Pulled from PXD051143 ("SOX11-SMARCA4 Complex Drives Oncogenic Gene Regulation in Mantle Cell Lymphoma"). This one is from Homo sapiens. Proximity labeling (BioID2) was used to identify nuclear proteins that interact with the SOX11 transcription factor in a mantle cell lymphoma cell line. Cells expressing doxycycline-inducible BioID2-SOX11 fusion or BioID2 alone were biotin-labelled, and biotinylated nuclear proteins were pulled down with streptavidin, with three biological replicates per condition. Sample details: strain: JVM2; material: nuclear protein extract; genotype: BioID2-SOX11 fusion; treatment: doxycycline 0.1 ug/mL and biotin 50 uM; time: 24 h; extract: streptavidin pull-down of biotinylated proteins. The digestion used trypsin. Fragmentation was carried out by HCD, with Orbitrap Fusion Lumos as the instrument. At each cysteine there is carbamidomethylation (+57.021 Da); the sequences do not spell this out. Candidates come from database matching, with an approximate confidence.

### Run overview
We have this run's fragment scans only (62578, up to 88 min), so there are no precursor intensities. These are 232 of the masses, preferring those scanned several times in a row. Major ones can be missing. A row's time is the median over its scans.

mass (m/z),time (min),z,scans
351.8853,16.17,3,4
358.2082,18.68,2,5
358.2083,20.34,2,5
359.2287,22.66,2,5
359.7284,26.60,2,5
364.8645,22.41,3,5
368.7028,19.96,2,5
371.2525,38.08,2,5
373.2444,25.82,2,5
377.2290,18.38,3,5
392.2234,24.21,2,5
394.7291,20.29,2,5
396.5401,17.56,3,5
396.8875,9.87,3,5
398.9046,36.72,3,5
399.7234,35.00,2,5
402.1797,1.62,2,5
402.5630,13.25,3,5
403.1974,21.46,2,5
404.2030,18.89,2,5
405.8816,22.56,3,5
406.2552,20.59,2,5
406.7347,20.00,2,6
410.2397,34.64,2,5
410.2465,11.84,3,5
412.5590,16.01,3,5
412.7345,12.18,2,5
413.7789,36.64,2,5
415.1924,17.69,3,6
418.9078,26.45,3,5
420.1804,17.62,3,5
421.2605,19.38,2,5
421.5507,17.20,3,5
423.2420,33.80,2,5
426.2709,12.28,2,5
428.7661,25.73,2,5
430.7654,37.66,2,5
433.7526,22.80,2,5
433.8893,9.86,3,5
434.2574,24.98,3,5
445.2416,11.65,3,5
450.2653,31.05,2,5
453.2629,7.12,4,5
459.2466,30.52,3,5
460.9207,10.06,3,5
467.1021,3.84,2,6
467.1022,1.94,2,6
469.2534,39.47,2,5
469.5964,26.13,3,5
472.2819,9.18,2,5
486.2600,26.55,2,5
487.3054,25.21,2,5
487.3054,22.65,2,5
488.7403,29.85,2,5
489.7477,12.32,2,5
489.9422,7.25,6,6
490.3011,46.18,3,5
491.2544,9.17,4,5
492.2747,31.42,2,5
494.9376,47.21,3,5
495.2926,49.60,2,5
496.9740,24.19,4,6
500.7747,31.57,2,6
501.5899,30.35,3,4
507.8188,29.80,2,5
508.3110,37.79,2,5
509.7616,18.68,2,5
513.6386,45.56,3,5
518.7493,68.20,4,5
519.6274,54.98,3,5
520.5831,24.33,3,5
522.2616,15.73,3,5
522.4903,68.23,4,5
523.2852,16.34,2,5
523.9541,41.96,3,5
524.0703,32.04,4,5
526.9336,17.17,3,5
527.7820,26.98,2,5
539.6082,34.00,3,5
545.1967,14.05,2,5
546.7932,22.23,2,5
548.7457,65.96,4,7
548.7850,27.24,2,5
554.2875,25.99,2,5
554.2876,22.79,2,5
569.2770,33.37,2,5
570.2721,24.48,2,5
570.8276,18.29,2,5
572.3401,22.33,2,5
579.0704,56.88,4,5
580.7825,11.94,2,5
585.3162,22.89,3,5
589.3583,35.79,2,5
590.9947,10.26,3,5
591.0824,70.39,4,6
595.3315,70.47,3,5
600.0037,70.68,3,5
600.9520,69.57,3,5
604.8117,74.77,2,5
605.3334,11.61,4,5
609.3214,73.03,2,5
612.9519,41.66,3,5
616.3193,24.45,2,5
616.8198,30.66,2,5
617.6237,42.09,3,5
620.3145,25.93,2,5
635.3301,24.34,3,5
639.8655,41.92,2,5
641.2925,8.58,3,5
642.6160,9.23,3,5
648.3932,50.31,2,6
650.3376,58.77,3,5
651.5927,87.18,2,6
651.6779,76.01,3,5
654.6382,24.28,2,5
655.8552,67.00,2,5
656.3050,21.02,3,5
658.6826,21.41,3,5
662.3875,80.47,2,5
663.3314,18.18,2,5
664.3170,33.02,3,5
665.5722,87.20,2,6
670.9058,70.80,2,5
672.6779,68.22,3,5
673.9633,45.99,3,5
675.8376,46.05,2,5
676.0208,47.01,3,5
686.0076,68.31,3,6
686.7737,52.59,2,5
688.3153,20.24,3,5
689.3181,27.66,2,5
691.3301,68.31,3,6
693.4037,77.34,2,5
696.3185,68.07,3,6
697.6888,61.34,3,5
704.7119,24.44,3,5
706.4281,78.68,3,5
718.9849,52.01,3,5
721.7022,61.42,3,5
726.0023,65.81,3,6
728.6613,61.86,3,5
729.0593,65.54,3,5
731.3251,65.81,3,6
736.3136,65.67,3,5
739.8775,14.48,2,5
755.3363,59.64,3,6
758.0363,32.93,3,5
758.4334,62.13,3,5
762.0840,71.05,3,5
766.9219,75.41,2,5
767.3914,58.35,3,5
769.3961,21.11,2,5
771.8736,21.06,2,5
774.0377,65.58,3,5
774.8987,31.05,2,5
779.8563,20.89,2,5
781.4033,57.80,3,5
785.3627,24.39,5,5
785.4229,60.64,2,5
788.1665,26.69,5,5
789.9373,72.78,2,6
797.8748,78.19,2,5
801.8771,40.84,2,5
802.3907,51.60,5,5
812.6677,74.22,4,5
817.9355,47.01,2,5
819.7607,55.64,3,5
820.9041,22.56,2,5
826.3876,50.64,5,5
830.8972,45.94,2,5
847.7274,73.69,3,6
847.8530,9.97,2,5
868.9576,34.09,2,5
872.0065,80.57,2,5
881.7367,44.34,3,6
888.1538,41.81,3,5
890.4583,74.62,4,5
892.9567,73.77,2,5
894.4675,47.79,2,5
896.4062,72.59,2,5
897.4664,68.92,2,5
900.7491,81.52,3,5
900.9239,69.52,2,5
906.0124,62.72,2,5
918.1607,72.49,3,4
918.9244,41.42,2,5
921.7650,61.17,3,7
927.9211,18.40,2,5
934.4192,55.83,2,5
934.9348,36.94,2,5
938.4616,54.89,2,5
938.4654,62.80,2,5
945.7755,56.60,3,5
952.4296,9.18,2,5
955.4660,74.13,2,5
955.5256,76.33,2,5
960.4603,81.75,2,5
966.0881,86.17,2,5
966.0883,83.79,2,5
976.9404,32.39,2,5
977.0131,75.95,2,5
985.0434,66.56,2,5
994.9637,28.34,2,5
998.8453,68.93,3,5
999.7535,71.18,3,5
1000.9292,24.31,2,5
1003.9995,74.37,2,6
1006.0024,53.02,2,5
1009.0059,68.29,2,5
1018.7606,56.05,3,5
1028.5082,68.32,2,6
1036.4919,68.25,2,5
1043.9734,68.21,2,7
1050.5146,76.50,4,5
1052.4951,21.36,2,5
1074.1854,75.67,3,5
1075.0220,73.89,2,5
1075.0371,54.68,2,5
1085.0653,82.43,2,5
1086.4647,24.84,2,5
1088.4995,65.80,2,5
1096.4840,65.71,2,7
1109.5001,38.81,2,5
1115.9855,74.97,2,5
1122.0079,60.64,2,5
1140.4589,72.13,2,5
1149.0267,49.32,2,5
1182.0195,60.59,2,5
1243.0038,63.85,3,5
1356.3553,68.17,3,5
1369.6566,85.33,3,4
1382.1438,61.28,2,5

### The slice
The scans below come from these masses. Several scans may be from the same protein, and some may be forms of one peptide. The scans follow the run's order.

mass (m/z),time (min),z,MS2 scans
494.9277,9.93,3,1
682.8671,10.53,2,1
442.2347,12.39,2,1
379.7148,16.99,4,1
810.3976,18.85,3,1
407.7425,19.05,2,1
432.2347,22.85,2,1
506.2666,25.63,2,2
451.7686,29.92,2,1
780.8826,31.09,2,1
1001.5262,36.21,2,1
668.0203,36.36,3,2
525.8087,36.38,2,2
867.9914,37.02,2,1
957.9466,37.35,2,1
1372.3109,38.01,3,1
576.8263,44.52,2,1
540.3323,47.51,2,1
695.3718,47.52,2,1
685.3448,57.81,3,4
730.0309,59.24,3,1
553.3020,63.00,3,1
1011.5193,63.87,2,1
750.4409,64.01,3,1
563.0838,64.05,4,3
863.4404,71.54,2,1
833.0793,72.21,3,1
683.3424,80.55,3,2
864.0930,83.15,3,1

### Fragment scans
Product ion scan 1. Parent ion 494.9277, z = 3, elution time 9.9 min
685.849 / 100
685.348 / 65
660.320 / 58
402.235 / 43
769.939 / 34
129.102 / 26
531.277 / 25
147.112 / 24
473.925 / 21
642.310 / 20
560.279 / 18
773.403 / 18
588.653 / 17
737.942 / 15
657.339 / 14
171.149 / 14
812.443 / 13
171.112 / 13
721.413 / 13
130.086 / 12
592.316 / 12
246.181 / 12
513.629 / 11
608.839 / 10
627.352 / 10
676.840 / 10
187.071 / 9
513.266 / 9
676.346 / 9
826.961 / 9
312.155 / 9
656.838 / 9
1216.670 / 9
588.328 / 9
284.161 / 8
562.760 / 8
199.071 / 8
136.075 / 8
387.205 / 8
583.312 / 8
Interpretation: LGEENKGHQMLVK (99%)
From: Calcium homeostasis endoplasmic reticulum protein (CHERP, Q8IWX8)
Fragment annotation:
685.849 y12(2+) iso1
685.348 y12(2+)
660.320 b12-17(2+)
129.102 y1-18
147.112 y1
812.443 y7
171.112 b2
130.086 y1-17
592.316 y10(2+)
246.181 y2
676.840 y12-17(2+)
676.346 y12-18(2+)
656.838 y11(2+)
562.760 b10(2+)
583.312 y10-18(2+)

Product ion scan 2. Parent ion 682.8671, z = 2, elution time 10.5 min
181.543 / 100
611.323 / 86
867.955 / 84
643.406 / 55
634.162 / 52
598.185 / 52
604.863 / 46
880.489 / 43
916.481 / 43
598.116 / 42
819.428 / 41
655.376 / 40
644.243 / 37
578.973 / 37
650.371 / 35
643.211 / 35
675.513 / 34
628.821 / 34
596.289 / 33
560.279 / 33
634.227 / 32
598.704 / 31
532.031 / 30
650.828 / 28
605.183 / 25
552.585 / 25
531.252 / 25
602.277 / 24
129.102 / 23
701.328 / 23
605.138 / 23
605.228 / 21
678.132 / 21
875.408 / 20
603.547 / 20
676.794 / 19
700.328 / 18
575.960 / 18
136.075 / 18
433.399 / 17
Interpretation: not identified

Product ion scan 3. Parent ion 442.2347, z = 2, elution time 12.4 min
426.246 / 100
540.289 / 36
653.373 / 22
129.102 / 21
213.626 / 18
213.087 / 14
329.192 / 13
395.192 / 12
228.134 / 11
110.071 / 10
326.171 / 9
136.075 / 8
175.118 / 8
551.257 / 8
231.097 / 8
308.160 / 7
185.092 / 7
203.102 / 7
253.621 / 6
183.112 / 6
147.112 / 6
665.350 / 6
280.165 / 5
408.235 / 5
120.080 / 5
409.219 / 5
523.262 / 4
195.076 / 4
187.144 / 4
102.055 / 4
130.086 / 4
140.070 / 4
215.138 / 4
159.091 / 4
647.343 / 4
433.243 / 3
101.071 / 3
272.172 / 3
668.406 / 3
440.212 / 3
Interpretation: ETLNPPGR (99%)
From: Ribosomal oxygenase 1 (RIOX1, Q9H6W3)
Fragment annotation:
426.246 y4
540.289 y5
653.373 y6
213.626 y4(2+)
213.087 b2-18
329.192 y3
228.134 internal LN
326.171 b3-18
175.118 y1
231.097 b2
203.102 a2
408.235 y4-18
409.219 y4-17
523.262 y5-17
187.144 internal TL-28
102.055 a1
215.138 internal TL
440.212 b4-18

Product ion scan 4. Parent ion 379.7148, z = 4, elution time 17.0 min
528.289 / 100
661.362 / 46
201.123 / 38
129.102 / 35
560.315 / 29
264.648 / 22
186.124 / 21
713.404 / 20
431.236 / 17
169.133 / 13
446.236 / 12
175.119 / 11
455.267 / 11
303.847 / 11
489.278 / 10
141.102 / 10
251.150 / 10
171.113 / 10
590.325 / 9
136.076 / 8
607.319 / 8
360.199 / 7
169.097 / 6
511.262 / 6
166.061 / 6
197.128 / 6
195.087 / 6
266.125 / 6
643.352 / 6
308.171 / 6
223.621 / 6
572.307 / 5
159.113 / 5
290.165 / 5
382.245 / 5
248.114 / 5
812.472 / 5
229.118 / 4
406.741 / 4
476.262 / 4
Interpretation: DLIHGAPVGKPAANR (99%)
From: Structural maintenance of chromosomes protein 1A (SMC1A, Q14683)
Fragment annotation:
528.289 y5
201.123 a2
264.648 y5(2+)
186.124 internal GK
713.404 y7
431.236 y4
169.133 internal PV-28
175.119 y1
455.267 y9(2+)
303.847 y9(3+)
141.102 internal AP-28
251.150 internal IH
607.319 b6
360.199 y3
169.097 internal AP
511.262 y5-17
197.128 internal PV
195.087 internal HG
266.125 internal HGA
308.171 internal IHG
382.245 internal PVGK
812.472 y8
229.118 b2
406.741 y8(2+)

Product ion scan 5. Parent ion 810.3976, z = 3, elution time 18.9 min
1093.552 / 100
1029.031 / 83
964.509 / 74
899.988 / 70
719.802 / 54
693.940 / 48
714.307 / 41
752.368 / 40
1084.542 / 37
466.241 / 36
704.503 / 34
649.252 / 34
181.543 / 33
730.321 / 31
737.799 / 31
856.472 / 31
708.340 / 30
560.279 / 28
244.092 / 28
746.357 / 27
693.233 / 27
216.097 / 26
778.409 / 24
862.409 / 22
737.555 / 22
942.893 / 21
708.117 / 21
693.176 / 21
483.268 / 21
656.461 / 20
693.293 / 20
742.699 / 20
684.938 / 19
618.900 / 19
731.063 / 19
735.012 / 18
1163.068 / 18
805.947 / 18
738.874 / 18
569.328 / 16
Interpretation: NEEEESTSQIERPLSQEPAKK (90%)
From: RNA-binding protein 34 (RBM34, P42696)
Fragment annotation:
1093.552 y19(2+)
1029.031 y18(2+)
964.509 y17(2+)
899.988 y16(2+)
1084.542 y19-18(2+)
856.472 y15(2+)
244.092 b2
216.097 a2
805.947 y14(2+)

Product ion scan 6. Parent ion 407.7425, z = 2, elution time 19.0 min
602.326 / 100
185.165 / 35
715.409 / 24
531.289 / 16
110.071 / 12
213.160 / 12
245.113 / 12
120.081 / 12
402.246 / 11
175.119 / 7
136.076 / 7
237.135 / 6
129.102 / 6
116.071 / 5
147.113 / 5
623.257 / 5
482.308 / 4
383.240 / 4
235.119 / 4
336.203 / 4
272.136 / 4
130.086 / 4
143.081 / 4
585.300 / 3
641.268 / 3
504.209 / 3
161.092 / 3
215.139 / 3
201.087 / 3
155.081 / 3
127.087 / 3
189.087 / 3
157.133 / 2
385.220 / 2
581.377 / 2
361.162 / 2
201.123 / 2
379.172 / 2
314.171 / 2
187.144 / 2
Interpretation: VLAELNR (99%)
From: Ribosomal oxygenase 1 (RIOX1, Q9H6W3)
Fragment annotation:
602.326 y5
185.165 a2
715.409 y6
531.289 y4
213.160 b2
402.246 y3
175.119 y1
272.136 y2-17
585.300 y5-17
201.087 internal AE
385.220 y3-17
314.171 internal LAE
Probably mixed in: HPGSFDVVHVK/3 at m/z 407.88, with y1 147.113, b2 235.119, b4 379.172, y3 383.240, y4 482.308, y5 581.377, b6 641.268

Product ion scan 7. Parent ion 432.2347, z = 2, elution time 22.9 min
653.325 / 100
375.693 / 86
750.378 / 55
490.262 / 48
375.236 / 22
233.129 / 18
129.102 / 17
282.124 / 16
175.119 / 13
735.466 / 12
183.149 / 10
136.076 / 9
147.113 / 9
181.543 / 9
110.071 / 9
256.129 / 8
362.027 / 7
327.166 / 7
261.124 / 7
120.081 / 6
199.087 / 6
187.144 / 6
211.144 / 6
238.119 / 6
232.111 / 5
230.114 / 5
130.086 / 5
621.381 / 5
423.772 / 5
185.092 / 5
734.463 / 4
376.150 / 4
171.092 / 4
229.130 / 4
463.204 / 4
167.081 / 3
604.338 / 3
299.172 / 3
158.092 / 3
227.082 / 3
Interpretation: LPYDVTR (99%)
From: Lysine-specific demethylase PHF2 (PHF2, O75151) (or a close relative)
Fragment annotation:
653.325 y5
375.693 y6(2+)
750.378 y6
490.262 y4
375.236 y3
233.129 internal PY-28
175.119 y1
183.149 a2
136.076 imm(Y)
327.166 y5(2+)
261.124 internal PY
211.144 b2
376.150 internal PYD
158.092 y1-17

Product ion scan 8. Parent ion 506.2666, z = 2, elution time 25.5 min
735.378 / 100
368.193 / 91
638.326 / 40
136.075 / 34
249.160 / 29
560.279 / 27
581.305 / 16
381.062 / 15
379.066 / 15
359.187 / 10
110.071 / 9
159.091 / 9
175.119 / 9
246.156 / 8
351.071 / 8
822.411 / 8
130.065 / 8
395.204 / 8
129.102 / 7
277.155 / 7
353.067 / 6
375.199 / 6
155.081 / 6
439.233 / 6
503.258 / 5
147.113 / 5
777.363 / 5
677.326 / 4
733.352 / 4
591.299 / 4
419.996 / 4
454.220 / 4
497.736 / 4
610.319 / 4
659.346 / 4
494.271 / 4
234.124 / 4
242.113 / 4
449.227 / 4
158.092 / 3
Interpretation: LYPGSVYGR (99%)
From: Structural maintenance of chromosomes protein 1A (SMC1A, Q14683)
Fragment annotation:
735.378 y7
368.193 y7(2+)
638.326 y6
136.075 imm(Y)
249.160 a2
581.305 y5
359.187 y7-18(2+)
175.119 y1
395.204 y3
277.155 b2
155.081 internal PG
494.271 y4
242.113 internal PGS
158.092 y1-17

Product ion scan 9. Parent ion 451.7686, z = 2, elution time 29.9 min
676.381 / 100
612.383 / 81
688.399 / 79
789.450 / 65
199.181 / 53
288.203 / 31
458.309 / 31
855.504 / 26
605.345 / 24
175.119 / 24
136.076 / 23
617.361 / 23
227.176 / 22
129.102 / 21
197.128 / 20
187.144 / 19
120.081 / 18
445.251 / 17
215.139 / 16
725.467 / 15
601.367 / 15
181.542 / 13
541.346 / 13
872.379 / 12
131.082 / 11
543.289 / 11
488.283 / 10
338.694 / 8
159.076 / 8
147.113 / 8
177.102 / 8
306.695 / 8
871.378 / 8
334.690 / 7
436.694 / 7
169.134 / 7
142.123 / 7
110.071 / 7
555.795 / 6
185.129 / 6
Interpretation: ITASLEIR (99%)
From: Zinc finger protein 800 (ZNF800, Q2TB10)
Fragment annotation:
688.399 y6
789.450 y7
288.203 y2
175.119 y1
617.361 y5
197.128 b2-18
187.144 a2
215.139 b2

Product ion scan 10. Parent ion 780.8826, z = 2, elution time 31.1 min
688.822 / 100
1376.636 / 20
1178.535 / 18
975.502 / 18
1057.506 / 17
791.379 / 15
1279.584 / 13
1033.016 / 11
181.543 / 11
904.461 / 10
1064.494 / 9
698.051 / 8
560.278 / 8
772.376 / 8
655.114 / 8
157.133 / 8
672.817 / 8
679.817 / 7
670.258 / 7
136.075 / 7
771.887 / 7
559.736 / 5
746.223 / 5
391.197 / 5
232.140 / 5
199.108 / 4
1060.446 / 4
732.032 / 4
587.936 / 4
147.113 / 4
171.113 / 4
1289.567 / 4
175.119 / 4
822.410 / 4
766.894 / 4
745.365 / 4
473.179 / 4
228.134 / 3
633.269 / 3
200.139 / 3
Interpretation: ALPTNCLSEEEVAK (99%)
From: Ataxin-7-like protein 2 (ATXN7L2, Q5T6C5)
Fragment annotation:
688.822 y12(2+)
1376.636 y12
1178.535 y10
791.379 y7
1279.584 y11
904.461 y8
1064.494 y9
772.376 parent-17(2+)
157.133 a2
679.817 y12-18(2+)
199.108 internal PT
147.113 y1
171.113 internal VA
745.365 y13(2+)
473.179 internal PTNC
200.139 y2-18

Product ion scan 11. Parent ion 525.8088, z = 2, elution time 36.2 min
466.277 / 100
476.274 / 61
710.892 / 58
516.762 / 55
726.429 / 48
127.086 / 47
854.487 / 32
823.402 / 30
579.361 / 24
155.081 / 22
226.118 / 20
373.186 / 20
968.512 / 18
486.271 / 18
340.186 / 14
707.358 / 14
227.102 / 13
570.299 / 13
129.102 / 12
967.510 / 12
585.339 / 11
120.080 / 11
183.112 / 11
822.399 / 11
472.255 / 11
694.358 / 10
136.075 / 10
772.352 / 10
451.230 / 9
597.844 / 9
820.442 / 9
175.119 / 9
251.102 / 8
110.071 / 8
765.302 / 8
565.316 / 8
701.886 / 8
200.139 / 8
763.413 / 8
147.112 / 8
Interpretation: VPQFIPPPR (99%)
From: PHD finger protein 21A (PHF21A, Q96BD5)
Fragment annotation:
466.277 y4
476.274 y8(2+)
726.429 y6
854.487 y7
579.361 y5
373.186 internal PQF
486.271 internal PQFI
585.339 b5
120.080 imm(F)
472.255 b4
175.119 y1

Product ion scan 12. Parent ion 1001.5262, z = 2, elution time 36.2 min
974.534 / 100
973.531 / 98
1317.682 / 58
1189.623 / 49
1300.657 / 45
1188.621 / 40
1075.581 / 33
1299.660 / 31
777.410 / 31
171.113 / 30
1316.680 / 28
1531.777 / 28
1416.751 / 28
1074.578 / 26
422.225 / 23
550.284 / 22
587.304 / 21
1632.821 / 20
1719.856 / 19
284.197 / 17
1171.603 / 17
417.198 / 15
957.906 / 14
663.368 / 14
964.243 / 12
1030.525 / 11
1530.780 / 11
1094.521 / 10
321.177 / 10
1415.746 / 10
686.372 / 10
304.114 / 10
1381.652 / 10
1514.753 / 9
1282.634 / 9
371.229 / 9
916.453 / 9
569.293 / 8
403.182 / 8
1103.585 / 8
Interpretation: AVLSTDVQNTPVNLQTSSK (99%)
From: PHD finger protein 21A (PHF21A, Q96BD5)
Fragment annotation:
974.534 y9 iso1
973.531 y9
1189.623 y11 iso1
1300.657 y12-17 iso1
1188.621 y11
1075.581 y10 iso1
1299.660 y12-17
777.410 y7
171.113 b2
1316.680 y12
1074.578 y10
422.225 y4
550.284 y5
587.304 b6
284.197 b3
1171.603 y11-17
417.198 internal LSTD
663.368 y6
1530.780 y14
321.177 y3
1415.746 y13
686.372 b7
304.114 internal STD
371.229 b4
569.293 b6-18
403.182 internal STDV

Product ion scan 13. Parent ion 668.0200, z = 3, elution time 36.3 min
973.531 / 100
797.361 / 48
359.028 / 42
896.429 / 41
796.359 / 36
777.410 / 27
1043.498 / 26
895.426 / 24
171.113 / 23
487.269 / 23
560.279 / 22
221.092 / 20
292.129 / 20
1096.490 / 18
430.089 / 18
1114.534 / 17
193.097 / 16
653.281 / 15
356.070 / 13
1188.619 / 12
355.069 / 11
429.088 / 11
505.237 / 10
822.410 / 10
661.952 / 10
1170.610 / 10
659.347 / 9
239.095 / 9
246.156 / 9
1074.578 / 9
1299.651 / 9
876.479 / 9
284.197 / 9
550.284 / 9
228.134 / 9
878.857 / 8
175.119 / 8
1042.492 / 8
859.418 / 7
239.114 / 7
Same neutral mass as scan 12, at another charge and at about the same time. Shared peaks include scan 12's b2, b3, y5, y7, y9, y10 and y11.
Interpretation: AVLSTDVQNTPVNLQTSSK (90%)
From: PHD finger protein 21A (PHF21A, Q96BD5)
Fragment annotation:
973.531 y9
777.410 y7
171.113 b2
487.269 y9(2+)
1188.619 y11
1170.610 y11-18
1074.578 y10
1299.651 y12-17
876.479 y8
284.197 b3
550.284 y5
Probably mixed in: GYAFVQYSNER/2 at m/z 667.31, with y1 175.119, b2 221.092, b3 292.129, y4 505.237, y6 796.359, y7 895.426, y8 1042.492

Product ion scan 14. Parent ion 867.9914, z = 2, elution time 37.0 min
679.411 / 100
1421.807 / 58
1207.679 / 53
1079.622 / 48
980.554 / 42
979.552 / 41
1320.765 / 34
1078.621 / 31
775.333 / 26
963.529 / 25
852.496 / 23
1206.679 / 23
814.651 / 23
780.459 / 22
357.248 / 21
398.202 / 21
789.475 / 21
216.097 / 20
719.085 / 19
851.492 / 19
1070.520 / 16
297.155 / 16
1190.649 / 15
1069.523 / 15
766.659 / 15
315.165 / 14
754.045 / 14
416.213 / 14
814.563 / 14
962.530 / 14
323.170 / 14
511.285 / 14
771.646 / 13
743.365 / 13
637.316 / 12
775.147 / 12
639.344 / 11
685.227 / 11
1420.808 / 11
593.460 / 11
Interpretation: NTVTLQVQATPPQPIK (99%)
From: a variant or close relative of PHD finger protein 21A (PHF21A, Q96BD5)
Fragment annotation:
679.411 y6
980.554 y9 iso1
979.552 y9
1078.621 y10
1206.679 y11
780.459 y7
357.248 y3
398.202 b4-18
216.097 b2
851.492 y8
297.155 b3-18
315.165 b3
416.213 b4
962.530 y9-17
323.170 internal PPQ
511.285 b5-18
639.344 b6-18
1420.808 y13

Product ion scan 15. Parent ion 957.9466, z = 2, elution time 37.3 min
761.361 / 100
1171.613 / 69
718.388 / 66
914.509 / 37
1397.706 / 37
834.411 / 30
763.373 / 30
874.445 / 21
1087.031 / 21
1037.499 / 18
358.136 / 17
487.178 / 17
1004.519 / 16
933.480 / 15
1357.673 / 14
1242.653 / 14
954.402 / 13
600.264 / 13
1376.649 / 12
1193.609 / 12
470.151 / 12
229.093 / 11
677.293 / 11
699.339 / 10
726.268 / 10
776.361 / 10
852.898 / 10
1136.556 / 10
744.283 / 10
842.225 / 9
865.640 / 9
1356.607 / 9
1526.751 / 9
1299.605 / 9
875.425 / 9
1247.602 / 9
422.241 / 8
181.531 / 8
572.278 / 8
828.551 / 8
Interpretation: AGGGDAEDAPSLLPGGGVSCK (85%)
From: Nuclear body protein SP140 (SP140, Q13342)
Fragment annotation:
761.361 y8
1171.613 y12
874.445 y9
358.136 b5
1357.673 y14
1242.653 y13
726.268 b9-18
744.283 b9

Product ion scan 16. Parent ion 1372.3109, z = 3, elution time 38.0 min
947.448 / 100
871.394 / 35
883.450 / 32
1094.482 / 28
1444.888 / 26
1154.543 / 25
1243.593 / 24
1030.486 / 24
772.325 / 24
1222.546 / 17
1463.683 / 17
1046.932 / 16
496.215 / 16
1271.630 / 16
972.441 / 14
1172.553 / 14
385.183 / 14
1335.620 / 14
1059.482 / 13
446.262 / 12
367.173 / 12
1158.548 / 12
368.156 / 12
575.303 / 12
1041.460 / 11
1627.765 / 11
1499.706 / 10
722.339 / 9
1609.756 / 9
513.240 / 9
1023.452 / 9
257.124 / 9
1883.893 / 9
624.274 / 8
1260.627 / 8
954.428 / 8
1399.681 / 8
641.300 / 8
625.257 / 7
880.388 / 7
Interpretation: TQHEEFVTSLAQQQQQQQQQQQQLQM(ox)PQM(ox)EAEVK (99%)
From: Calcium homeostasis endoplasmic reticulum protein (CHERP, Q8IWX8)
Fragment annotation:
947.448 y8
871.394 b7
883.450 y8-64
1094.482 y9
1154.543 b10-18
1243.593 b11
1030.486 y9-64
772.325 b6
1222.546 y10
1463.683 y12
496.215 b4
1271.630 y11-64
972.441 b8
1172.553 b10
385.183 internal QQQ
1335.620 y11
1059.482 b9
446.262 y4
367.173 b3
1158.548 y10-64
575.303 y5
1041.460 b9-18
1627.765 b14
1499.706 b13
722.339 y6
1609.756 b14-18
513.240 internal QQQQ
257.124 internal QQ
1883.893 b16
954.428 b8-18
1399.681 y12-64
625.257 b5

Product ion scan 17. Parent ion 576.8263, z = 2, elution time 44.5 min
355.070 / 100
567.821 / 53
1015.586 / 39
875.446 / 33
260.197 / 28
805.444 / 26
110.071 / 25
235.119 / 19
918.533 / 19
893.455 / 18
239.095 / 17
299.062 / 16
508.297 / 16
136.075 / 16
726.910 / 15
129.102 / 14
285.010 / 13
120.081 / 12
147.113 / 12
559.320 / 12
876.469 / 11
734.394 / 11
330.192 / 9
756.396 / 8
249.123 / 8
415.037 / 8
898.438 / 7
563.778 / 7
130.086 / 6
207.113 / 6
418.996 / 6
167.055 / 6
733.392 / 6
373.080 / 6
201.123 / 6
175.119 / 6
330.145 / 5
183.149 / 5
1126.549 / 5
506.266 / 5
Interpretation: HPLSVMLDLK (99%)
From: THO complex subunit 5 (THOC5, Q13769)
Fragment annotation:
567.821 parent-18(2+)
1015.586 y9
875.446 b8-18
260.197 y2
805.444 y7
110.071 imm(H)
235.119 b2
918.533 y8
893.455 b8
508.297 y9(2+)
129.102 y1-18
147.113 y1
330.192 b3-18
130.086 y1-17
201.123 internal LS

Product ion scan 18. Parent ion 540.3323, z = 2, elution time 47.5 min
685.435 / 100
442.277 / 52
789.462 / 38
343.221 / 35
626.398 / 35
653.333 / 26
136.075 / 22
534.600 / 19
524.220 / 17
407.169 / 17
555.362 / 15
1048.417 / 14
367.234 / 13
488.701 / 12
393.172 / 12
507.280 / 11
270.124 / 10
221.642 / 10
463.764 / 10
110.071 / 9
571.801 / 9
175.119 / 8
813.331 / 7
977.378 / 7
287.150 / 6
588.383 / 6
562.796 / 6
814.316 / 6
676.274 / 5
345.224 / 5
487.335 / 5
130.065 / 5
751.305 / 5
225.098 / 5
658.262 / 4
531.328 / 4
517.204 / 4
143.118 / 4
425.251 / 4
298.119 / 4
Interpretation: (pyro)-QLGLPTALKR (90%)
From: mRNA turnover protein 4 homolog (MRTO4, Q9UKD2)
Fragment annotation:
685.435 y6
343.221 y6(2+)
175.119 y1
588.383 y5
487.335 y4
531.328 parent-18(2+)
Probably mixed in: QWYESHYALPLGR/3 at m/z 540.60, with y3 345.224, y4 442.277, y5 555.362, y6 626.398, y7 789.462

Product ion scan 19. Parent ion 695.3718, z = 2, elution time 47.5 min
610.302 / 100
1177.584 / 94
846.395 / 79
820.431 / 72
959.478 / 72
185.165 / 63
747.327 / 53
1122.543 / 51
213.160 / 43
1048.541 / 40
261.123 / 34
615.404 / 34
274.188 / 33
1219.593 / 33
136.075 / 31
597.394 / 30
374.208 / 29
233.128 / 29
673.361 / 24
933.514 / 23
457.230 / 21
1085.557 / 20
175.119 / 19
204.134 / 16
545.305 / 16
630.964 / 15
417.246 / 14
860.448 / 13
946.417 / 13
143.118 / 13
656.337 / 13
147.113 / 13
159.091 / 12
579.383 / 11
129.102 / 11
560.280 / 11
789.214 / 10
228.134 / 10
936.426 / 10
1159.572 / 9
Interpretation: LVEDIFQQNVGK (99%)
From: Histone lysine demethylase PHF8 (PHF8, Q9UPP1)
Fragment annotation:
1177.584 y10
820.431 y7
185.165 a2
213.160 b2
1048.541 y9
673.361 y6
933.514 y8
457.230 b4
204.134 y2
545.305 y5
417.246 y4
656.337 y6-17
147.113 y1
129.102 y1-18
1159.572 y10-18
Probably mixed in: GLPYLVNEDDVR/2 at m/z 695.36, with y1 175.119, y2 274.188, y6 747.327, y7 846.395, y8 959.478, y9 1122.543, y10 1219.593

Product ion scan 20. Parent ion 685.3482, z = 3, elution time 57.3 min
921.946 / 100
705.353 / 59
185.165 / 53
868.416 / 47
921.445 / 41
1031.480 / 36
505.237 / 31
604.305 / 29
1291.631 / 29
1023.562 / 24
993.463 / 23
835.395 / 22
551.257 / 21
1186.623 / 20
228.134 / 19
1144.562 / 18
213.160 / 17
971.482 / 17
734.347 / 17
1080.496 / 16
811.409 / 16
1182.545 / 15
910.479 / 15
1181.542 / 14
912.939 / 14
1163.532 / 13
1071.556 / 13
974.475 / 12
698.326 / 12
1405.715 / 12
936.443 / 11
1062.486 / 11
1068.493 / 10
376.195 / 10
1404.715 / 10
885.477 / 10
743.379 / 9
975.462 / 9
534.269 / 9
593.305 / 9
Interpretation: LVGEGGHLFLYYTVENSR (99%)
From: Ribosomal oxygenase 1 (RIOX1, Q9H6W3)
Fragment annotation:
705.353 y6
185.165 a2
868.416 y7
921.445 y16(2+)
1031.480 y8
505.237 y4
604.305 y5
1291.631 y10
1023.562 b10
1186.623 b11
1144.562 y9
213.160 b2
910.479 b9
912.939 y16-17(2+)
1405.715 y11 iso1
376.195 y3
1404.715 y11

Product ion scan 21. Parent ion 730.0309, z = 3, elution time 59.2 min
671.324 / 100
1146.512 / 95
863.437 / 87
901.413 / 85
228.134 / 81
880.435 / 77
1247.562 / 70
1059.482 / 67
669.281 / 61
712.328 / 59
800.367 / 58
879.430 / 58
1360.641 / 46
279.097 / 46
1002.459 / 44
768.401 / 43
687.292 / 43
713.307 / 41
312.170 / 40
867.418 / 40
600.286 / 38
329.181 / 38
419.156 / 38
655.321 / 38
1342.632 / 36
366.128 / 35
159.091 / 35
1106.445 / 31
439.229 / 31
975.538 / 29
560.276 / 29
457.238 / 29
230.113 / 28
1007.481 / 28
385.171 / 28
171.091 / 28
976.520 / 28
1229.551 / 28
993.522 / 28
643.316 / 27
Interpretation: unidentified

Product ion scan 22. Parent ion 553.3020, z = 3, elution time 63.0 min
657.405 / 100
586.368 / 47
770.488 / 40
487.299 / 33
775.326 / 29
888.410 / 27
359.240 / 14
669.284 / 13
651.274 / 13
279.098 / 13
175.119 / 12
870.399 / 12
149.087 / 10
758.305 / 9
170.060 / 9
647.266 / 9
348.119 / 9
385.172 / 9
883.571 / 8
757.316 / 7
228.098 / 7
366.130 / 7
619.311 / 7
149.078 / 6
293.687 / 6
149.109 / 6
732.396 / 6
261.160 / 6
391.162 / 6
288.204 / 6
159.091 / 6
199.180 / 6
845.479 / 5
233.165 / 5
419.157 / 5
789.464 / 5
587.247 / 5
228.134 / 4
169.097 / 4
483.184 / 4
Interpretation: WTTEEQLLAVQAIR (99%)
From: REST corepressor 1 (RCOR1, Q9UKL0)
Fragment annotation:
657.405 y6
586.368 y5
770.488 y7
487.299 y4
775.326 b6
888.410 b7
359.240 y3
175.119 y1
870.399 b7-18
758.305 b6-17
647.266 b5
883.571 y8
757.316 b6-18
293.687 y5(2+)
288.204 y2
159.091 imm(W)
228.134 internal VQ

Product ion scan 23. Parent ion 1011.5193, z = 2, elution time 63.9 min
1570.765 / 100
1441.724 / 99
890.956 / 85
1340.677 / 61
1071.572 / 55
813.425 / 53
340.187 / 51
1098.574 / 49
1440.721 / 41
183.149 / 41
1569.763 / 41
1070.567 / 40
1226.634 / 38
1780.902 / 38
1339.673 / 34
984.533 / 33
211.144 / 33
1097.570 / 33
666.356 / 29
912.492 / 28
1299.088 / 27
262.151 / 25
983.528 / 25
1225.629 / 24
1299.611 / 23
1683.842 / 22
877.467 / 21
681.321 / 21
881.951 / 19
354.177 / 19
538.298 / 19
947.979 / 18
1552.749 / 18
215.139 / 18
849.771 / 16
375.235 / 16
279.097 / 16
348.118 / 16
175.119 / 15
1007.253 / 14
Interpretation: LEPIETNQNAVFQYISR (98%)
From: Zinc finger protein 800 (ZNF800, Q2TB10)
Fragment annotation:
813.425 y6
340.187 b3
1440.721 y12
1569.763 y13
1339.673 y11
1097.570 y9
666.356 y5
912.492 y7
262.151 y2
983.528 y8
1225.629 y10
538.298 y4
1552.749 y13-17
215.139 a2
375.235 y3
175.119 y1

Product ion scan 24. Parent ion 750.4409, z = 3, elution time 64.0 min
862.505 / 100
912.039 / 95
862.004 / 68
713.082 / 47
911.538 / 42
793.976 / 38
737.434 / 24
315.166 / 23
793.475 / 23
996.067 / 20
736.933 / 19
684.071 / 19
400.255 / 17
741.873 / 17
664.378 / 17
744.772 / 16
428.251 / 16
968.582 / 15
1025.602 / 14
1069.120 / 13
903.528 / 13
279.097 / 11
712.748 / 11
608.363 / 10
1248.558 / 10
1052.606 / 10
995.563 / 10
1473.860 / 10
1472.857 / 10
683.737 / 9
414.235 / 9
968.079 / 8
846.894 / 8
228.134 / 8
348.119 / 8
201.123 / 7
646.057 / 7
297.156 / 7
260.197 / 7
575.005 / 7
Interpretation: ISNIVHISNLVRPFTLGQLK (90%)
From: Apoptotic chromatin condensation inducer in the nucleus (ACIN1, Q9UKV3)
Fragment annotation:
862.505 y15(2+) iso1
862.004 y15(2+)
911.538 y16(2+)
793.976 y14(2+) iso1
737.434 y13(2+) iso1
315.166 b3
793.475 y14(2+)
996.067 b18(2+) iso1
736.933 y13(2+)
684.071 y18(3+) iso1
400.255 a4
664.378 b6
744.772 parent-17(3+)
428.251 b4
968.582 y17(2+) iso1
903.528 y8
712.748 y19(3+)
995.563 b18(2+)
1473.860 y13 iso1
1472.857 y13
683.737 y18(3+)
414.235 internal SNIV
968.079 y17(2+)
201.123 b2
297.156 b3-18
260.197 y2

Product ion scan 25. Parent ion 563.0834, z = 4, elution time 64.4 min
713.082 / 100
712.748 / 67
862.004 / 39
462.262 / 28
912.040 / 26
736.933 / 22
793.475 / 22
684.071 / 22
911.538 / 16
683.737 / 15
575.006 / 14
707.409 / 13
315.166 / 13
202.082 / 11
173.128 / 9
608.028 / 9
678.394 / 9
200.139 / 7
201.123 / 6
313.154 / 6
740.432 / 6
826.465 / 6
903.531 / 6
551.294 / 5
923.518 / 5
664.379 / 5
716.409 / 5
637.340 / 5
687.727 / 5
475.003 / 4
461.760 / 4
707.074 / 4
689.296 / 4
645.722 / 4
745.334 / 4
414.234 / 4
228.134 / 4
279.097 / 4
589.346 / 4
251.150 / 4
Same neutral mass as scan 24, at another charge and at about the same time. The peaks in common include scan 24's b6, y8, y13(2+), y14(2+), y15(2+), y16(2+), y18(3+) and y19(3+).
Interpretation: ISNIVHISNLVRPFTLGQLK (90%)
From: Apoptotic chromatin condensation inducer in the nucleus (ACIN1, Q9UKV3)
Fragment annotation:
713.082 y19(3+) iso1
712.748 y19(3+)
862.004 y15(2+)
912.040 y16(2+) iso1
736.933 y13(2+)
793.475 y14(2+)
684.071 y18(3+) iso1
911.538 y16(2+)
683.737 y18(3+)
575.006 y15(3+)
315.166 b3
202.082 internal SN
173.128 a2
608.028 y16(3+)
200.139 internal NI-28
201.123 b2
903.531 y8
664.379 b6
645.722 y17(3+)
414.234 internal SNIV
228.134 internal NI
251.150 internal HI

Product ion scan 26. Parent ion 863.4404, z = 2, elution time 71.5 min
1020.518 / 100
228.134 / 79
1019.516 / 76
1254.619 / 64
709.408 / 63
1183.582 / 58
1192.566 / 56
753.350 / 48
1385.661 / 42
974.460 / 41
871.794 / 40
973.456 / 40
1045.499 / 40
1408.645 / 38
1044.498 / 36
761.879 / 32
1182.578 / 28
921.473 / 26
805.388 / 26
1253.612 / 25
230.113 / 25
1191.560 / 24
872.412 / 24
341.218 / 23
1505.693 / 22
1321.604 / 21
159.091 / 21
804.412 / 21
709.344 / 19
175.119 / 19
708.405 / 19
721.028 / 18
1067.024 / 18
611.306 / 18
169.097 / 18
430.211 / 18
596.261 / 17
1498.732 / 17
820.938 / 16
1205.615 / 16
Interpretation: INLMAYPDLNEIYR isolated at M+1 (90%)
From: Nuclear body protein SP140 (SP140, Q13342)
Fragment annotation:
1020.518 y8 iso1
228.134 b2
1019.516 y8
1254.619 y10 iso1
1183.582 y9 iso1
1182.578 y9
1253.612 y10
341.218 b3
175.119 y1

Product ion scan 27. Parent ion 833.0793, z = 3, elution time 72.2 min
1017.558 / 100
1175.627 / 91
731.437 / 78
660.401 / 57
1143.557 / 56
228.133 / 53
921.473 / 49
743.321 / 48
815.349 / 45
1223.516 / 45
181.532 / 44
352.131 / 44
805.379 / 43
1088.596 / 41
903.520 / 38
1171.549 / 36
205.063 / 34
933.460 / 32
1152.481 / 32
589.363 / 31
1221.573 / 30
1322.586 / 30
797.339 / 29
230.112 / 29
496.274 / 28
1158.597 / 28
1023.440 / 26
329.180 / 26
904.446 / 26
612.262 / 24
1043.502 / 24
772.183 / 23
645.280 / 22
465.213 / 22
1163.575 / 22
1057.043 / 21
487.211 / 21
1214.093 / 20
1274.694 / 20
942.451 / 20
Interpretation: GM(ox)FLSQEDVEAVSANATAATTVLR (99%)
From: REST corepressor 1 (RCOR1, Q9UKL0)
Fragment annotation:
1017.558 y10
1175.627 y12
731.437 y7
660.401 y6
1223.516 b11
352.131 b3
1088.596 y11
903.520 y9
205.063 b2
1152.481 b10
589.363 y5
1322.586 b12
1158.597 y12-17
1023.440 b9
329.180 internal LSQ
465.213 b4
1274.694 y13

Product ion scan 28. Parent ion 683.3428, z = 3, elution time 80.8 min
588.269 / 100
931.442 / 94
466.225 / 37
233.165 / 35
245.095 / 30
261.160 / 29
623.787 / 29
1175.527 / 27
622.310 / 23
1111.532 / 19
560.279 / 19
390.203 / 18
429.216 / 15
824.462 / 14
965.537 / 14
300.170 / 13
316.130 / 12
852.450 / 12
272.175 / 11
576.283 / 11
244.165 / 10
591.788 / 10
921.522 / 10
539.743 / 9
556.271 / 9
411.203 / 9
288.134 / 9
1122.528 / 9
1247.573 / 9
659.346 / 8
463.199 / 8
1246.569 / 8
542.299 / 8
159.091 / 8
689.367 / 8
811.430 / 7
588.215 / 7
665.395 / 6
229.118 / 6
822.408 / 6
Interpretation: LFEWLIAPM(ox)PPDHFYR (99%)
From: Ribosomal oxygenase 1 (RIOX1, Q9H6W3)
Fragment annotation:
588.269 y9(2+)
931.442 y7
466.225 y7(2+)
233.165 a2
245.095 internal PM(ox)
261.160 b2
623.787 y10(2+)
1175.527 y9
622.310 y4
1111.532 y9-64
390.203 b3
429.216 internal EWL
300.170 internal WL
316.130 internal EW
272.175 internal WL-28
576.283 b4
591.788 y10-64(2+)
539.743 y8(2+)
556.271 y9-64(2+)
411.203 internal EWL-18
288.134 internal EW-28
1247.573 y10 iso1
463.199 internal FEW
1246.569 y10
542.299 internal EWLI
159.091 imm(W)
689.367 b5

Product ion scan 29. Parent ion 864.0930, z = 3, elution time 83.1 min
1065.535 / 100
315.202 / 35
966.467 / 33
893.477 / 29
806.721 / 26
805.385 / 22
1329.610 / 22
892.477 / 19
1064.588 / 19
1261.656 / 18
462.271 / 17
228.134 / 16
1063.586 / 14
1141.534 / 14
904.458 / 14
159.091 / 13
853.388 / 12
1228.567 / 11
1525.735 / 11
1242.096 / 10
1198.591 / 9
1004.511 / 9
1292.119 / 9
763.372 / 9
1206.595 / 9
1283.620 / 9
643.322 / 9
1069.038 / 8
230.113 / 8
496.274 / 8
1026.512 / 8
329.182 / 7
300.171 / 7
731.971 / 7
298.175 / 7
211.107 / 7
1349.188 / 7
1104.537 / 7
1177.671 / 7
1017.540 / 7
Interpretation: (pyro)-QFASLEHGIVPVTSDCQYLFPAK (90%)
From: THO complex subunit 5 (THOC5, Q13769)
Fragment annotation:
1065.535 b10
315.202 y3
966.467 b9
1329.610 y11
1261.656 b12
462.271 y4
1141.534 y9
853.388 b8
1228.567 y10
1525.735 y13
763.372 y13(2+)
1026.512 y8
298.175 y3-17

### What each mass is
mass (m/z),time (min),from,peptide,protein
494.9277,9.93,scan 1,LGEENKGHQMLVK,CHERP
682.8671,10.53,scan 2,unknown,-
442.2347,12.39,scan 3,ETLNPPGR,RIOX1
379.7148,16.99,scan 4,DLIHGAPVGKPAANR,SMC1A
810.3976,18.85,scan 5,NEEEESTSQIERPLSQEPAKK,RBM34
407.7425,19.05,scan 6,VLAELNR,RIOX1
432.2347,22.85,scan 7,LPYDVTR,PHF2 (or a close relative)
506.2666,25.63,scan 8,LYPGSVYGR,SMC1A
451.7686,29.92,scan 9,ITASLEIR,ZNF800
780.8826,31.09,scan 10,ALPTNCLSEEEVAK,ATXN7L2
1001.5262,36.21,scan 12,AVLSTDVQNTPVNLQTSSK,PHF21A
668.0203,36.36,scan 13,AVLSTDVQNTPVNLQTSSK,PHF21A
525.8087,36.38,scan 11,VPQFIPPPR,PHF21A
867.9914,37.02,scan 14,NTVTLQVQATPPQPIK,a variant or close relative of PHF21A
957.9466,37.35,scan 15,AGGGDAEDAPSLLPGGGVSCK,SP140
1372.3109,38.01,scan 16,TQHEEFVTSLAQQQQQQQQQQQQLQM(ox)PQM(ox)EAEVK,CHERP
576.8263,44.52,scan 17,HPLSVMLDLK,THOC5
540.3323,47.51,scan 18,(pyro)-QLGLPTALKR,MRTO4
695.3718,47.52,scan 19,LVEDIFQQNVGK,PHF8
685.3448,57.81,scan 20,LVGEGGHLFLYYTVENSR,RIOX1
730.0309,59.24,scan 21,unknown,-
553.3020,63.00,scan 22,WTTEEQLLAVQAIR,RCOR1
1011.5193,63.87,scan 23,LEPIETNQNAVFQYISR,ZNF800
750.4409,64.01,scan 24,ISNIVHISNLVRPFTLGQLK,ACIN1
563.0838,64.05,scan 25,ISNIVHISNLVRPFTLGQLK,ACIN1
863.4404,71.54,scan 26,INLMAYPDLNEIYR isolated at M+1,SP140
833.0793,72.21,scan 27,GM(ox)FLSQEDVEAVSANATAATTVLR,RCOR1
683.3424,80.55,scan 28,LFEWLIAPM(ox)PPDHFYR,RIOX1
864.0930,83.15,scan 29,(pyro)-QFASLEHGIVPVTSDCQYLFPAK,THOC5

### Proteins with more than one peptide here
- Scans 1 and 16: 2 peptides of Calcium homeostasis endoplasmic reticulum protein (CHERP, Q8IWX8). These scans cover residues 319-352 and 839-851 of its 916 residues.
- Scans 3, 6, 20 and 28: 4 peptides of Ribosomal oxygenase 1 (RIOX1, Q9H6W3). These scans cover residues 188-194, 205-220, 273-280 and 558-575 of its 641 residues.
- Scans 4 and 8: 2 peptides of Structural maintenance of chromosomes protein 1A (SMC1A, Q14683). These scans cover residues 63-77 and 510-518 of its 1233 residues.
- Scans 9 and 23: 2 peptides of Zinc finger protein 800 (ZNF800, Q2TB10). These scans cover residues 133-149 and 552-559 of its 664 residues.
- Scans 11, 12, 13 and 14: 3 peptides of PHD finger protein 21A (PHF21A, Q96BD5) or of its close relatives.
- Scans 15 and 26: 2 peptides of Nuclear body protein SP140 (SP140, Q13342). These scans cover residues 118-131 and 205-225 of its 867 residues.
- Scans 17 and 29: 2 peptides of THO complex subunit 5 (THOC5, Q13769). These scans cover residues 344-353 and 492-514 of its 683 residues.
- Scans 22 and 27: 2 peptides of REST corepressor 1 (RCOR1, Q9UKL0). These scans cover residues 316-339 and 386-399 of its 485 residues.